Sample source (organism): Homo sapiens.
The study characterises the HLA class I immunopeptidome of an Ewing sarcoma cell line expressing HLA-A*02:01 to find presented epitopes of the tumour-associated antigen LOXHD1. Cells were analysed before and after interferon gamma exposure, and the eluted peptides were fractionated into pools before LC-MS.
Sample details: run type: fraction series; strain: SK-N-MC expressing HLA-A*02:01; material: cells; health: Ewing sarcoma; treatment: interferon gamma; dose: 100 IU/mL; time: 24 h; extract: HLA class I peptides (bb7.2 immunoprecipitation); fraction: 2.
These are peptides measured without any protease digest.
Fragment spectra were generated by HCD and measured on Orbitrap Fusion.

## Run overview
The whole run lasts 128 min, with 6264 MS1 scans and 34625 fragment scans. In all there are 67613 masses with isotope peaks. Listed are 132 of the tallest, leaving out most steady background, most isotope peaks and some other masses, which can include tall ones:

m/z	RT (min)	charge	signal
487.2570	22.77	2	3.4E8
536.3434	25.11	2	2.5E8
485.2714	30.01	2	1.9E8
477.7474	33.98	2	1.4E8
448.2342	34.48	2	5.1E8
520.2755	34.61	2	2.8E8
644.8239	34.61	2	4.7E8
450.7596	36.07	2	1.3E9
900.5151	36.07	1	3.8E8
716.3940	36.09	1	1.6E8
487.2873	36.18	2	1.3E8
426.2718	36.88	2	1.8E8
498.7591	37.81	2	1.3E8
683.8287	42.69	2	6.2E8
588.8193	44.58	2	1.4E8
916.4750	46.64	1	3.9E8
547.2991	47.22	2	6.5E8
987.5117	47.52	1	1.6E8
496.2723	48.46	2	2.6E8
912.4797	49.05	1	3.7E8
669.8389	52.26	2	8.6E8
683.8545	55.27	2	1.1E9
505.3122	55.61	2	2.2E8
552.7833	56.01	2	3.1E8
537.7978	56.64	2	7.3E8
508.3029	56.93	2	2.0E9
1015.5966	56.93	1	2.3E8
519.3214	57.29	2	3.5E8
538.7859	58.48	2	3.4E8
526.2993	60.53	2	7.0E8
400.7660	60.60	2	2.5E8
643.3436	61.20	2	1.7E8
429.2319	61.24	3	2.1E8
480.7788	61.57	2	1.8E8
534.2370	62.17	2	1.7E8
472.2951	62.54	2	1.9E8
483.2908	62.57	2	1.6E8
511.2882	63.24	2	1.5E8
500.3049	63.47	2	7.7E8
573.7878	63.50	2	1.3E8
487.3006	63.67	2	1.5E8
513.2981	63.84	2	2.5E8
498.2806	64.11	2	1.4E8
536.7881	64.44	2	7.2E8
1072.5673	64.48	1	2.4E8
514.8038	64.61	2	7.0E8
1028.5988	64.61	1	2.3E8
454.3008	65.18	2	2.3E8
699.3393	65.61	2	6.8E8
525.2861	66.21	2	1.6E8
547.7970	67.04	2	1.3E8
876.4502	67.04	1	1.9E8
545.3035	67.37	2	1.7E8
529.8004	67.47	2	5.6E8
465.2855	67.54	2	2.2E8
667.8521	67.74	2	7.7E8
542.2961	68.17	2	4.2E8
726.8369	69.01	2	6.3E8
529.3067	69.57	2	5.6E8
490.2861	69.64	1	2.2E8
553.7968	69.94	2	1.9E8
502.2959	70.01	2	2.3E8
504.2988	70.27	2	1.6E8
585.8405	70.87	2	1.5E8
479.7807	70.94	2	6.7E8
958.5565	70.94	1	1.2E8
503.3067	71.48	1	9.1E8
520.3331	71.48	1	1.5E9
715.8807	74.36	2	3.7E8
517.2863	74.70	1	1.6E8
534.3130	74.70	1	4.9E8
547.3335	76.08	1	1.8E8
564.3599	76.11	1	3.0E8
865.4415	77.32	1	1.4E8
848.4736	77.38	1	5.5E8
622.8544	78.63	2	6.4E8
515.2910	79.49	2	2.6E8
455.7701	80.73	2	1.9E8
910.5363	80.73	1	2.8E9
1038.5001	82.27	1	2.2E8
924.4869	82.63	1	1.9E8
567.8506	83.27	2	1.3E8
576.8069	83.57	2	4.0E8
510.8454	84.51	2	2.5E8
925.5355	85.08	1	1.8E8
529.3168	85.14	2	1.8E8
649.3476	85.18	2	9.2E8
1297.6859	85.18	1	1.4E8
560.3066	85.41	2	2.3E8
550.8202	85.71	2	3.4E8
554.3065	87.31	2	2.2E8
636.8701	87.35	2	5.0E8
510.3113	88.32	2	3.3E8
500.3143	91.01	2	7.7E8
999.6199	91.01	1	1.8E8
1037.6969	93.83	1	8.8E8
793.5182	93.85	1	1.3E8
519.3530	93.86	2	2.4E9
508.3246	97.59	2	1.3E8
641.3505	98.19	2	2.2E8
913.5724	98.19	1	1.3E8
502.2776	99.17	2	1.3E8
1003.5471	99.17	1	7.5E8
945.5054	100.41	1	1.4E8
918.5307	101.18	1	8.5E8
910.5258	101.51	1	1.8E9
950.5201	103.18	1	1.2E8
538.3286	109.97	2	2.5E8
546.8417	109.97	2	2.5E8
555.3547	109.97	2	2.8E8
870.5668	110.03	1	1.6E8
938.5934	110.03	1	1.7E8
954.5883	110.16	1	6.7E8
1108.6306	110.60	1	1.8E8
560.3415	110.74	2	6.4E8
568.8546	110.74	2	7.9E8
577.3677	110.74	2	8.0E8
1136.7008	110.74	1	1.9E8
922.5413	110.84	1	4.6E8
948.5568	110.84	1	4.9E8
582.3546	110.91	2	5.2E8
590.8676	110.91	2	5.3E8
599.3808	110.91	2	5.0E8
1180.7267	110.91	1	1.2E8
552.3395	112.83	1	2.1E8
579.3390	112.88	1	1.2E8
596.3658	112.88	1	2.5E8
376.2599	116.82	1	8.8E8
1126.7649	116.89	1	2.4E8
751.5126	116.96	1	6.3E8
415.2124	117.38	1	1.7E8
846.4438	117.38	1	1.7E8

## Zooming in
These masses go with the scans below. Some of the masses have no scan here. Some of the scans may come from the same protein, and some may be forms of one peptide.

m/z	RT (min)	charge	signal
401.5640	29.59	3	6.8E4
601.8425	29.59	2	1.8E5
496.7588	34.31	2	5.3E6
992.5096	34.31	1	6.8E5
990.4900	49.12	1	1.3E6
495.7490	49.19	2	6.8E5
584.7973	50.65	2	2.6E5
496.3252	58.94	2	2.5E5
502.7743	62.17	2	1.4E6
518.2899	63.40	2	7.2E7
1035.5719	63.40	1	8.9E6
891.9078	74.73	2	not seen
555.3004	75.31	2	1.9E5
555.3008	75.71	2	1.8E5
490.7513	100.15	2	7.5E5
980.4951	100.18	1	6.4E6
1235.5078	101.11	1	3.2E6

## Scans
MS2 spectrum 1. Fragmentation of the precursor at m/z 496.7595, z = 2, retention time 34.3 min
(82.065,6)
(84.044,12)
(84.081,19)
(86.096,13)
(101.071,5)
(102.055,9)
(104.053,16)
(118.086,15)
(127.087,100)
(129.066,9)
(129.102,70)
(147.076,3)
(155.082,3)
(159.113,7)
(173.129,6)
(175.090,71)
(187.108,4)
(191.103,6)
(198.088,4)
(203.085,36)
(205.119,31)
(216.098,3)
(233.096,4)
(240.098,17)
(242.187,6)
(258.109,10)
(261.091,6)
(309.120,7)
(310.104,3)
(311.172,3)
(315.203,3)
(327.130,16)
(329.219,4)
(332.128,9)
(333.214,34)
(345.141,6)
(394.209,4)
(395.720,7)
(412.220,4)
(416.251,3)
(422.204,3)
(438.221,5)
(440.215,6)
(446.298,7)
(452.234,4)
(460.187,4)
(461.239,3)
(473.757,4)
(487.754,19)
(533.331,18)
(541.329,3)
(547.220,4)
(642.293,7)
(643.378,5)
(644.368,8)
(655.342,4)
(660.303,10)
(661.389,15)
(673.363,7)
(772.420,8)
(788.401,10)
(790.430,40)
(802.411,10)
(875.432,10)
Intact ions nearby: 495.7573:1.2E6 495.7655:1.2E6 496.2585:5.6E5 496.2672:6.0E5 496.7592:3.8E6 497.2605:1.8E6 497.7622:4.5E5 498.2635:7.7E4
Peak assignments: 118.086 y1 +V, 205.119 y2 +S, 333.214 y3 +K, 446.298 y4 +I, 533.331 y5 +S, 661.389 y6 +Q, 790.430 y7 +E, 395.720 y7^2, 461.239 y8^2 +M, 203.085 b2 +AM, 332.128 b3 +E, 460.187 b4 +Q, 547.220 b5 +S, 660.303 b6 +I, 788.401 b7 +K, 875.432 b8 +S, 438.221 b8^2, 187.108 y2-H2O, 315.203 y3-H2O, 643.378 y6-H2O, 644.368 y6-NH3, 772.420 y7-H2O, 452.234 y8-H2O^2, 642.293 b6-H2O, 175.090 a2, 487.754 prec-H2O^2, 198.088 internal QS-H2O, 216.098 internal QS, 233.096 internal ME-CO, 240.098 internal EQ-H2O, 242.187 internal IK, 258.109 internal EQ, 261.091 internal ME, 327.130 internal EQS-H2O, 329.219 internal SIK, 345.141 internal EQS, 416.251 internal SIKS, 84.044 E-H2O immonium, 84.081 K-NH3 immonium, 86.096 L/I immonium, 101.071 Q immonium, 102.055 E immonium, 104.053 M immonium
Potential peptides:
  AMEQSIKSV: confident
From: Poly(U)-binding-splicing factor PUF60 (PUF60, Q9UHX1)

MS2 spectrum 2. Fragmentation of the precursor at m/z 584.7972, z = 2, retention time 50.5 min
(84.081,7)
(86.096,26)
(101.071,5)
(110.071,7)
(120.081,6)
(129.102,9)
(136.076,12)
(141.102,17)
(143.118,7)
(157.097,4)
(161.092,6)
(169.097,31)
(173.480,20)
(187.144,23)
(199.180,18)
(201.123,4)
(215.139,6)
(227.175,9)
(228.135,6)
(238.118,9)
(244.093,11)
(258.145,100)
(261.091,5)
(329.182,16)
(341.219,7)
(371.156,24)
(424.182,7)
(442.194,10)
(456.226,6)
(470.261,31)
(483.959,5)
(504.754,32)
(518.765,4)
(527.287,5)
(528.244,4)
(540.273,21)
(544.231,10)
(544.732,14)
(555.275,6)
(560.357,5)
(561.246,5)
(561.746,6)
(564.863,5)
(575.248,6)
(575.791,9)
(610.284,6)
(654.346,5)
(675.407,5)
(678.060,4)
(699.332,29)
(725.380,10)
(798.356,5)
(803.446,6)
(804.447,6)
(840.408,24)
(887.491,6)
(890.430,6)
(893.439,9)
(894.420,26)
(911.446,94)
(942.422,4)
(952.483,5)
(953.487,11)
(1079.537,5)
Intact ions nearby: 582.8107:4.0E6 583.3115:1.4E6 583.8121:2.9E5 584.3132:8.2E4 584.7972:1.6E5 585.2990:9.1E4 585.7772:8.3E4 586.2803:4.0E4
Peak assignments: 161.092 y2 +AA, 258.145 y3 +P, 329.182 y4 +A, 699.332 y8, 942.422 y10 +NE, 227.175 b2 +IL, 341.219 b3 +N, 470.261 b4 +E, 654.346 b6 +PS, 725.380 b7 +A, 840.408 b8 +D, 911.446 b9 +A, 1079.537 b11 +PA, 893.439 b9-H2O, 894.420 b9-NH3, 199.180 a2, 575.791 prec-H2O^2, 141.102 internal AP-CO, 169.097 internal AP, 228.135 internal LN, 244.093 internal NE, 371.156 internal PSAD, 442.194 internal PSADA, 86.096 L/I immonium
Potential peptides:
  ILNEPSADAPAA: confident
From: Integral membrane protein 2B (ITM2B, Q9Y287)

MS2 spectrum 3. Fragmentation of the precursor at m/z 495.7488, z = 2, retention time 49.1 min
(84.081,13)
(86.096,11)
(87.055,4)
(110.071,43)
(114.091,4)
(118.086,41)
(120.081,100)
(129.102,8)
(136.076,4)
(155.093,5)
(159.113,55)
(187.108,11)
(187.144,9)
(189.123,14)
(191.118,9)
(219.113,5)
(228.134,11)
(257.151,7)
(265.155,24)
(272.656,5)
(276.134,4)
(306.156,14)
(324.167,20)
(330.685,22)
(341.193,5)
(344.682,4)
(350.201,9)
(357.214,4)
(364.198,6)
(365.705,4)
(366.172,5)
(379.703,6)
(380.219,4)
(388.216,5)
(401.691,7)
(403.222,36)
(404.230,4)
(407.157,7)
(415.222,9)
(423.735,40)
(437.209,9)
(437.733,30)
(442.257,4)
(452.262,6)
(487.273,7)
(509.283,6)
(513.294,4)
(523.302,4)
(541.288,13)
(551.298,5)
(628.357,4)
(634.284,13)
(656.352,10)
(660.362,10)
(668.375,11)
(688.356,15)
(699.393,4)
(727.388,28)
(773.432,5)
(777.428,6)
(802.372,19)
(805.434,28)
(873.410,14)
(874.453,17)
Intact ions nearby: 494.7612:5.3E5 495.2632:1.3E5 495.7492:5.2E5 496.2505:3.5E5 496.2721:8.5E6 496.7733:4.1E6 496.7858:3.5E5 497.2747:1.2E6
Peak assignments: 118.086 y1 +V, 189.123 y2 +A, 357.214 y4 +PA, 228.134 b2 +VQ, 634.284 b5 +YQD, 802.372 b7 +PA, 873.410 b8 +A, 136.076 Y immonium
Potential peptides:
  VQYQDPAAV: fairly confident
From: Proteasome adapter and scaffold protein ECM29 (ECPAS, Q5VYK3)
Another precursor seems to contribute: SVHKGFAFV/2 at m/z 496.27, with 187.108 b2, 265.155 y2, 324.167 b3, 452.262 b4, 509.283 b5, 656.352 b6, 668.375 y6, 727.388 b7, 805.434 y7, 874.453 b8

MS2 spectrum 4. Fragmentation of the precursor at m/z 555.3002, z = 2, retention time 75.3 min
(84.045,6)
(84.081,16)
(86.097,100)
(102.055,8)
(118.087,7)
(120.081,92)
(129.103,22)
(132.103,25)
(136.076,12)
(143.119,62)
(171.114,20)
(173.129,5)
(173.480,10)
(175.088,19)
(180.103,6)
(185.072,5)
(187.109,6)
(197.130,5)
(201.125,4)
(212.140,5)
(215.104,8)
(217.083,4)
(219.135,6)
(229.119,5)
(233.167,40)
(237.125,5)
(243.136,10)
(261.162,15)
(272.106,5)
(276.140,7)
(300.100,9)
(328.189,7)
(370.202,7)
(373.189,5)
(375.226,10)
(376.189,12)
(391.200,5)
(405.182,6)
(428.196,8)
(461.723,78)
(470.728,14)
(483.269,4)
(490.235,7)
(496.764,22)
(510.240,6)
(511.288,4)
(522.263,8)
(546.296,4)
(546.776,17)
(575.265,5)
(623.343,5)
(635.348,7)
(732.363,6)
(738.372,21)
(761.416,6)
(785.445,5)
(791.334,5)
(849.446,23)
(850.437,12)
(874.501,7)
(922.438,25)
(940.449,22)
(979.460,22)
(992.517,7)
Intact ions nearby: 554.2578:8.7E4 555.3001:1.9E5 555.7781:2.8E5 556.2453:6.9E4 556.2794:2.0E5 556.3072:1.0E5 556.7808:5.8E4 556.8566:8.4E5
Peak assignments: 118.087 y1 +V, 375.226 y3 +KE, 522.263 y4 +M(ox), 635.348 y5 +L, 849.446 y7 +DV, 261.162 b2 +FL, 376.189 b3 +D, 992.517 b8, 496.764 b8^2, 229.119 y2-H2O, 785.445 y7-CH4SO, 233.167 a2, 546.296 prec-H2O^2, 328.189 internal LDV, 405.182 internal M(ox)KE, 84.045 E-H2O immonium, 84.081 K-NH3 immonium, 86.097 L/I immonium, 102.055 E immonium, 120.081 F immonium
Potential peptides:
  FLDVLM(ox)KEV: confident
From: Ribosomal RNA processing protein 1 homolog B (RRP1B, Q14684)

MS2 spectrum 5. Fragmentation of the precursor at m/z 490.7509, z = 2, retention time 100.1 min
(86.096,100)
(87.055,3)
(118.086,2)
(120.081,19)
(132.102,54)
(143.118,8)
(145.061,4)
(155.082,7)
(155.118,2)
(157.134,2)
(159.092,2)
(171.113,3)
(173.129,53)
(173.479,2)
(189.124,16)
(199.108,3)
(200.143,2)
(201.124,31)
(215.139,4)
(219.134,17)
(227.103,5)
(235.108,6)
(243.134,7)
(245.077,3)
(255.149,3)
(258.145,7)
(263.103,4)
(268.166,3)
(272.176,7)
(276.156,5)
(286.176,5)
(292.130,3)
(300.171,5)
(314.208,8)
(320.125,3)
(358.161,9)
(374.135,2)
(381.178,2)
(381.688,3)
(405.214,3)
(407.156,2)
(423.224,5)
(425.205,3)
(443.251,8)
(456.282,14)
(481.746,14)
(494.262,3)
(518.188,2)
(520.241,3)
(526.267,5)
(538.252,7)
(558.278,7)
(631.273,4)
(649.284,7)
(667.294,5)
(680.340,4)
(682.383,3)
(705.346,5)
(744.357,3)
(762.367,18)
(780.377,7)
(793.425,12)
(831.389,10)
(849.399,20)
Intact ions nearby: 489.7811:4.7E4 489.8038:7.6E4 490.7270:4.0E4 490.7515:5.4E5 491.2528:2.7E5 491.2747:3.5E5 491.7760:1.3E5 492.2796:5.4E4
Peak assignments: 132.102 y1 +L, 219.134 y2 +S, 276.156 y3 +G, 423.224 y4 +F, 538.252 y5 +D, 667.294 y6 +E, 780.377 y7 +I, 201.124 b2 +SL, 314.208 b3 +I, 443.251 b4 +E, 558.278 b5 +D, 705.346 b6 +F, 762.367 b7 +G, 849.399 b8 +S, 258.145 y3-H2O, 405.214 y4-H2O, 520.241 y5-H2O, 649.284 y6-H2O, 744.357 b7-H2O, 831.389 b8-H2O, 173.129 a2, 481.746 prec-H2O^2, 145.061 internal GS, 215.139 internal IE-CO, 235.108 internal DF-CO, 243.134 internal IE, 245.077 internal ED, 263.103 internal DF, 292.130 internal FGS, 320.125 internal DFG, 358.161 internal IED, 407.156 internal DFGS, 86.096 L/I immonium, 120.081 F immonium
Potential peptides:
  SLIEDFGSL: confident
From: Peroxisome proliferator-activated receptor gamma coactivator-related protein 1 (PPRC1, Q5VV67)
Another precursor seems to contribute: WLPEPGLGL/2 at m/z 491.27, with 189.124 y2, 300.171 b2, 456.282 y5, 526.267 b4, 680.340 b6, 682.383 y7, 793.425 b7

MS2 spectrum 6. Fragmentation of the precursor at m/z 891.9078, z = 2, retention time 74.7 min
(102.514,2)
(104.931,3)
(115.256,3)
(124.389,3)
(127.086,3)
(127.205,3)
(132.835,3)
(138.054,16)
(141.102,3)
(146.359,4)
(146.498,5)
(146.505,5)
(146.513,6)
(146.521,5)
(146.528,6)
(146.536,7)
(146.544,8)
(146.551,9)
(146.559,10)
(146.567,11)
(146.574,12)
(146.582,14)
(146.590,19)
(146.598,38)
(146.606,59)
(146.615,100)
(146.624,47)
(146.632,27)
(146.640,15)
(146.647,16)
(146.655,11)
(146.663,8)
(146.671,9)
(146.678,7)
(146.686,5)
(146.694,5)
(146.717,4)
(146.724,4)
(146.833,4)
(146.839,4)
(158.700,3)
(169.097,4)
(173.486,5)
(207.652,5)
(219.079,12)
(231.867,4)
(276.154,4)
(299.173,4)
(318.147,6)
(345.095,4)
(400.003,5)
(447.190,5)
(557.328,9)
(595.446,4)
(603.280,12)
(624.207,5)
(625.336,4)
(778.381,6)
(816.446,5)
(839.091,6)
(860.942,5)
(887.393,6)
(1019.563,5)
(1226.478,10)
Peak assignments: none made
Potential peptides: no confident match

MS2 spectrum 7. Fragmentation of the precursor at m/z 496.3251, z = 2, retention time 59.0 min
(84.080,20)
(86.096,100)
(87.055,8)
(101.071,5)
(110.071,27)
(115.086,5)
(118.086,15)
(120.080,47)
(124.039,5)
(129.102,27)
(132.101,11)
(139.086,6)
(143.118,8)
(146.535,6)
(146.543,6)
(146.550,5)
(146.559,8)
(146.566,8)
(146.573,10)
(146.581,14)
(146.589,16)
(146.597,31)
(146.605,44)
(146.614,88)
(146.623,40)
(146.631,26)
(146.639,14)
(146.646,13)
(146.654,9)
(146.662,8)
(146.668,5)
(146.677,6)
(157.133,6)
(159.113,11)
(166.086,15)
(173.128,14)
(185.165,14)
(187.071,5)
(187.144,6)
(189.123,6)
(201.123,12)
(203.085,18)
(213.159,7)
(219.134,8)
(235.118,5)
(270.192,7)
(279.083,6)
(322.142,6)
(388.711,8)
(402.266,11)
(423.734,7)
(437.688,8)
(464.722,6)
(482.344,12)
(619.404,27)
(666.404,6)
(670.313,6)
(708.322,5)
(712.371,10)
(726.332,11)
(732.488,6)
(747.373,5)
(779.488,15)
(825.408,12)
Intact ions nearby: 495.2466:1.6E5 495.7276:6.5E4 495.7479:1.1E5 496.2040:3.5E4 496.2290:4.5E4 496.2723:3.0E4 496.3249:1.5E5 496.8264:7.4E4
Peak assignments: 132.101 y1 +L, 189.123 y2 +G, 666.404 y6, 779.488 y7 +L, 213.159 b2 +VL, 482.344 b4 +LR, 619.404 b5 +H, 732.488 b6 +I, 402.266 b7^2 +A, 185.165 a2, 86.096 L/I immonium, 110.071 H immonium
Potential peptides:
  VLLRHIAGL: confident
From: S1 RNA-binding domain-containing protein 1 (SRBD1, Q8N5C6)

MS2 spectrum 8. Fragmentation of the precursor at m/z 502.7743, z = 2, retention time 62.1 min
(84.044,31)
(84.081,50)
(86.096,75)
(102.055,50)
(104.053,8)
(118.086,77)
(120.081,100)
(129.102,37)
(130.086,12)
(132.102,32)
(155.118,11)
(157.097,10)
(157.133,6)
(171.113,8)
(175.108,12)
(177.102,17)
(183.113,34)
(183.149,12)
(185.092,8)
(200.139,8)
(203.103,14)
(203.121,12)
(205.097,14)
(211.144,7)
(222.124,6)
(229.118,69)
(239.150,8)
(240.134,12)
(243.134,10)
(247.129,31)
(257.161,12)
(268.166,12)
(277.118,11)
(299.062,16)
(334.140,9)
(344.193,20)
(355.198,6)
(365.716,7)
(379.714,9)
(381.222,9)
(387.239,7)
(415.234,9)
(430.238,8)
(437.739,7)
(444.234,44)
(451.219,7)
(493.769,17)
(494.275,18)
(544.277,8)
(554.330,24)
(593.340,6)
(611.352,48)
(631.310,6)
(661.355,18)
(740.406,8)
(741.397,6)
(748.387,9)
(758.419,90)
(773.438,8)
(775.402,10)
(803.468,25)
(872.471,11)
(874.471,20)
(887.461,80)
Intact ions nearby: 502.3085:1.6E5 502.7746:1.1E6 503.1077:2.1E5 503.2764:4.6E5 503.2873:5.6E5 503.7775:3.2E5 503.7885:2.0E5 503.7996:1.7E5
Peak assignments: 118.086 y1 +V, 247.129 y2 +E, 451.219 y4 +GF, 661.355 y6 +PL, 748.387 y7 +S, 257.161 b2 +KQ, 344.193 b3 +S, 554.330 b5 +PL, 611.352 b6 +G, 758.419 b7 +F, 379.714 b7^2, 887.461 b8 +E, 444.234 b8^2, 229.118 y2-H2O, 239.150 b2-H2O, 240.134 b2-NH3, 593.340 b6-H2O, 740.406 b7-H2O, 741.397 b7-NH3, 493.769 prec-H2O^2, 157.097 internal SP-CO, 171.113 internal LG, 177.102 internal GF-CO, 183.149 internal PL-CO, 185.092 internal SP, 205.097 internal GF, 211.144 internal PL, 268.166 internal PLG, 277.118 internal FE, 334.140 internal GFE, 355.198 internal SPLG, 415.234 internal PLGF, 544.277 internal PLGFE, 84.044 E-H2O immonium, 84.081 K-NH3 immonium, 86.096 L/I immonium, 102.055 E immonium, 120.081 F immonium, 494.275 prec-H2O^2 iso1
Potential peptides:
  KQSPLGFEV: confident
From: Structural maintenance of chromosomes protein 2 (SMC2, O95347)

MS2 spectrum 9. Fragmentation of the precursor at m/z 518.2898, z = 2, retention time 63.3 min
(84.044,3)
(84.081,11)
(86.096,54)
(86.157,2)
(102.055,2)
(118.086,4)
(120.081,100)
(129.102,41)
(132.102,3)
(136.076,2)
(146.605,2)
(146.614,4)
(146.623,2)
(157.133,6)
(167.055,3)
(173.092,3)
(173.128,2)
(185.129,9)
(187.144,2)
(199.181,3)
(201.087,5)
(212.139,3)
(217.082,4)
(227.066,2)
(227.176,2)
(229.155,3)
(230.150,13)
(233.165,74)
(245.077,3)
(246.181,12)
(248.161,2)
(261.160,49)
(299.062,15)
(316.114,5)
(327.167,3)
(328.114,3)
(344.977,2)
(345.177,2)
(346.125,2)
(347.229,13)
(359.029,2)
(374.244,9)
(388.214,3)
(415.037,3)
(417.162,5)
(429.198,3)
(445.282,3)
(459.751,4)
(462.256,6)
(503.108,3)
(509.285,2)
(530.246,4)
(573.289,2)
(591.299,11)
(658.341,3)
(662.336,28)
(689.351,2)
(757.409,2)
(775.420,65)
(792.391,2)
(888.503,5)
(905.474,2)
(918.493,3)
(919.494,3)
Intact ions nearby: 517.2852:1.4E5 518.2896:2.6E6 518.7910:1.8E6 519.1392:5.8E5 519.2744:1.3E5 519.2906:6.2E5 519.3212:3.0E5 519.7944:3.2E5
Peak assignments: 118.086 y1 +V, 246.181 y2 +K, 347.229 y3 +T, 462.256 y4 +D, 591.299 y5 +E, 662.336 y6 +A, 775.420 y7 +L, 388.214 y7^2, 888.503 y8 +L, 261.160 b2 +FL, 374.244 b3 +L, 445.282 b4 +A, 689.351 b6 +ED, 918.493 b8 +TK, 459.751 b8^2, 229.155 y2-NH3, 573.289 y5-H2O, 757.409 y7-H2O, 233.165 a2, 509.285 prec-H2O^2, 157.133 internal LA-CO, 173.092 internal AE-CO, 185.129 internal LA, 199.181 internal LL-CO, 201.087 internal AE, 212.139 internal TK-H2O, 217.082 internal DT, 227.066 internal ED-H2O, 227.176 internal LL, 230.150 internal TK, 245.077 internal ED, 316.114 internal AED, 327.167 internal DTK-H2O, 328.114 internal EDT-H2O, 345.177 internal DTK, 346.125 internal EDT, 417.162 internal AEDT, 429.198 internal LAED, 84.044 E-H2O immonium, 84.081 K-NH3 immonium, 86.096 L/I immonium, 102.055 E immonium, 120.081 F immonium, 919.494 b8 iso1
Potential peptides:
  FLLAEDTKV: confident
From: Structural maintenance of chromosomes protein 2 (SMC2, O95347)

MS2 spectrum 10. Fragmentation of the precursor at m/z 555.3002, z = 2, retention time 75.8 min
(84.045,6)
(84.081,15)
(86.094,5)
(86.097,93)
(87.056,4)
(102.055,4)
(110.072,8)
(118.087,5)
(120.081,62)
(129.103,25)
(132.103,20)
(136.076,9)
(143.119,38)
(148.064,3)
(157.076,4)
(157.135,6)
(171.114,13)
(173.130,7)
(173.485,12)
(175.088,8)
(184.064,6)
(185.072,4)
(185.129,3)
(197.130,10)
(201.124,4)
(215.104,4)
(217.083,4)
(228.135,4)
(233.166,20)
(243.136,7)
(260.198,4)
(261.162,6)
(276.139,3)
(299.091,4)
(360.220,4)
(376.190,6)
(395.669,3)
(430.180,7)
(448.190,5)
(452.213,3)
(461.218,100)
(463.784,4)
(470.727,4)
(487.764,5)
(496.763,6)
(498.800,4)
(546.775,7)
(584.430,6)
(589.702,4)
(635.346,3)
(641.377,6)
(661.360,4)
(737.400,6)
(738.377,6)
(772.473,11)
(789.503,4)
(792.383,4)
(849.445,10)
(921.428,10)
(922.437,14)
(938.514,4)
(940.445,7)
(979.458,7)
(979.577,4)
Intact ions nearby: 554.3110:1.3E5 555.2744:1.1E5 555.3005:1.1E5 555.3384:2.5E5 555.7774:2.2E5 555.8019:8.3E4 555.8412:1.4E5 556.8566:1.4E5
Same precursor as scan 4 and at about the same time. The peaks in common include that scan's b2, b3, b8^2, y1, y5 and y7.
Peak assignments: 118.087 y1 +V, 635.346 y5, 849.445 y7 +DV, 261.162 b2 +FL, 376.190 b3 +D, 496.763 b8^2, 487.764 b8-H2O^2, 233.166 a2, 84.045 E-H2O immonium, 84.081 K-NH3 immonium, 86.097 L/I immonium, 102.055 E immonium, 120.081 F immonium
Potential peptides:
  FLDVLM(ox)KEV: fairly confident
From: Ribosomal RNA processing protein 1 homolog B (RRP1B, Q14684)

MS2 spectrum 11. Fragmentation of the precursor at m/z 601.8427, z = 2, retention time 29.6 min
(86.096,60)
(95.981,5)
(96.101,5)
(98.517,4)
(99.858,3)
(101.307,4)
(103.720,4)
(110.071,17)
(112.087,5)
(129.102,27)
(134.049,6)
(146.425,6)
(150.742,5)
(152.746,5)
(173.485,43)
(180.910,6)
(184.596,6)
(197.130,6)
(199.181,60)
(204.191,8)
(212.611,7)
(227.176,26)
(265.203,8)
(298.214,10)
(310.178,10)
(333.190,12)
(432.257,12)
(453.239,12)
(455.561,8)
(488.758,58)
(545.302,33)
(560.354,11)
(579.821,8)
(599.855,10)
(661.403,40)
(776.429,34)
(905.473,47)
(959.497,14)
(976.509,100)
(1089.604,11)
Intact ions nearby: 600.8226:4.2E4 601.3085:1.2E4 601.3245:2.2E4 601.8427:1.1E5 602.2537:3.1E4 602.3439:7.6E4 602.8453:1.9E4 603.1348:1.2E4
Peak assignments: 333.190 y3 +RSA, 432.257 y4 +V, 560.354 y5 +K, 661.403 y6 +T, 776.429 y7 +D, 905.473 y8 +E, 453.239 y8^2, 976.509 y9 +A, 488.758 y9^2, 1089.604 y10 +L, 545.302 y10^2, 227.176 b2 +LL, 298.214 b3 +A, 199.181 a2, 86.096 L/I immonium, 112.087 R-NH3 immonium
Potential peptides:
  LLAEDTKVRSA: confident
From: Structural maintenance of chromosomes protein 2 (SMC2, O95347)

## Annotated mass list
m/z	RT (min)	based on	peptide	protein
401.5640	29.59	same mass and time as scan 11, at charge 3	LLAEDTKVRSA	SMC2
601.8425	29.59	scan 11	LLAEDTKVRSA	SMC2
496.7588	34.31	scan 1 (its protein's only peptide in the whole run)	AMEQSIKSV	PUF60 (rests on one peptide)
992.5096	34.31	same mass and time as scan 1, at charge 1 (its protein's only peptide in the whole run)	AMEQSIKSV	PUF60 (rests on one peptide)
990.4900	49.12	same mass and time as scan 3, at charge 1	VQYQDPAAV	ECPAS
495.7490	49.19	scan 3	VQYQDPAAV	ECPAS
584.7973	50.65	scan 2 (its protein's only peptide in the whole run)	ILNEPSADAPAA	ITM2B (rests on one peptide)
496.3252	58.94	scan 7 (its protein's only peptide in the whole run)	VLLRHIAGL	SRBD1 (rests on one peptide)
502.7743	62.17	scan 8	KQSPLGFEV	SMC2
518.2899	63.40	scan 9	FLLAEDTKV	SMC2
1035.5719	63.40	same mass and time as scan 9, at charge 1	FLLAEDTKV	SMC2
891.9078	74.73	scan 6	unlabelled	-
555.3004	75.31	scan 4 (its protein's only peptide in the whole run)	FLDVLM(ox)KEV	RRP1B (rests on one peptide)
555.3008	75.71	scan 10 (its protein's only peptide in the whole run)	FLDVLM(ox)KEV	RRP1B (rests on one peptide)
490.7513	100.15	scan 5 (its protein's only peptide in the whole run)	SLIEDFGSL	PPRC1 (rests on one peptide)
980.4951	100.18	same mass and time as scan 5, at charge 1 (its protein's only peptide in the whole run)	SLIEDFGSL	PPRC1 (rests on one peptide)
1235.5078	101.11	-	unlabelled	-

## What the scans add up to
- Scans 8, 9 and 11: 3 peptides of Structural maintenance of chromosomes protein 2 (SMC2, O95347). These scans cover residues 89-97 and 239-250 of its 1197 residues.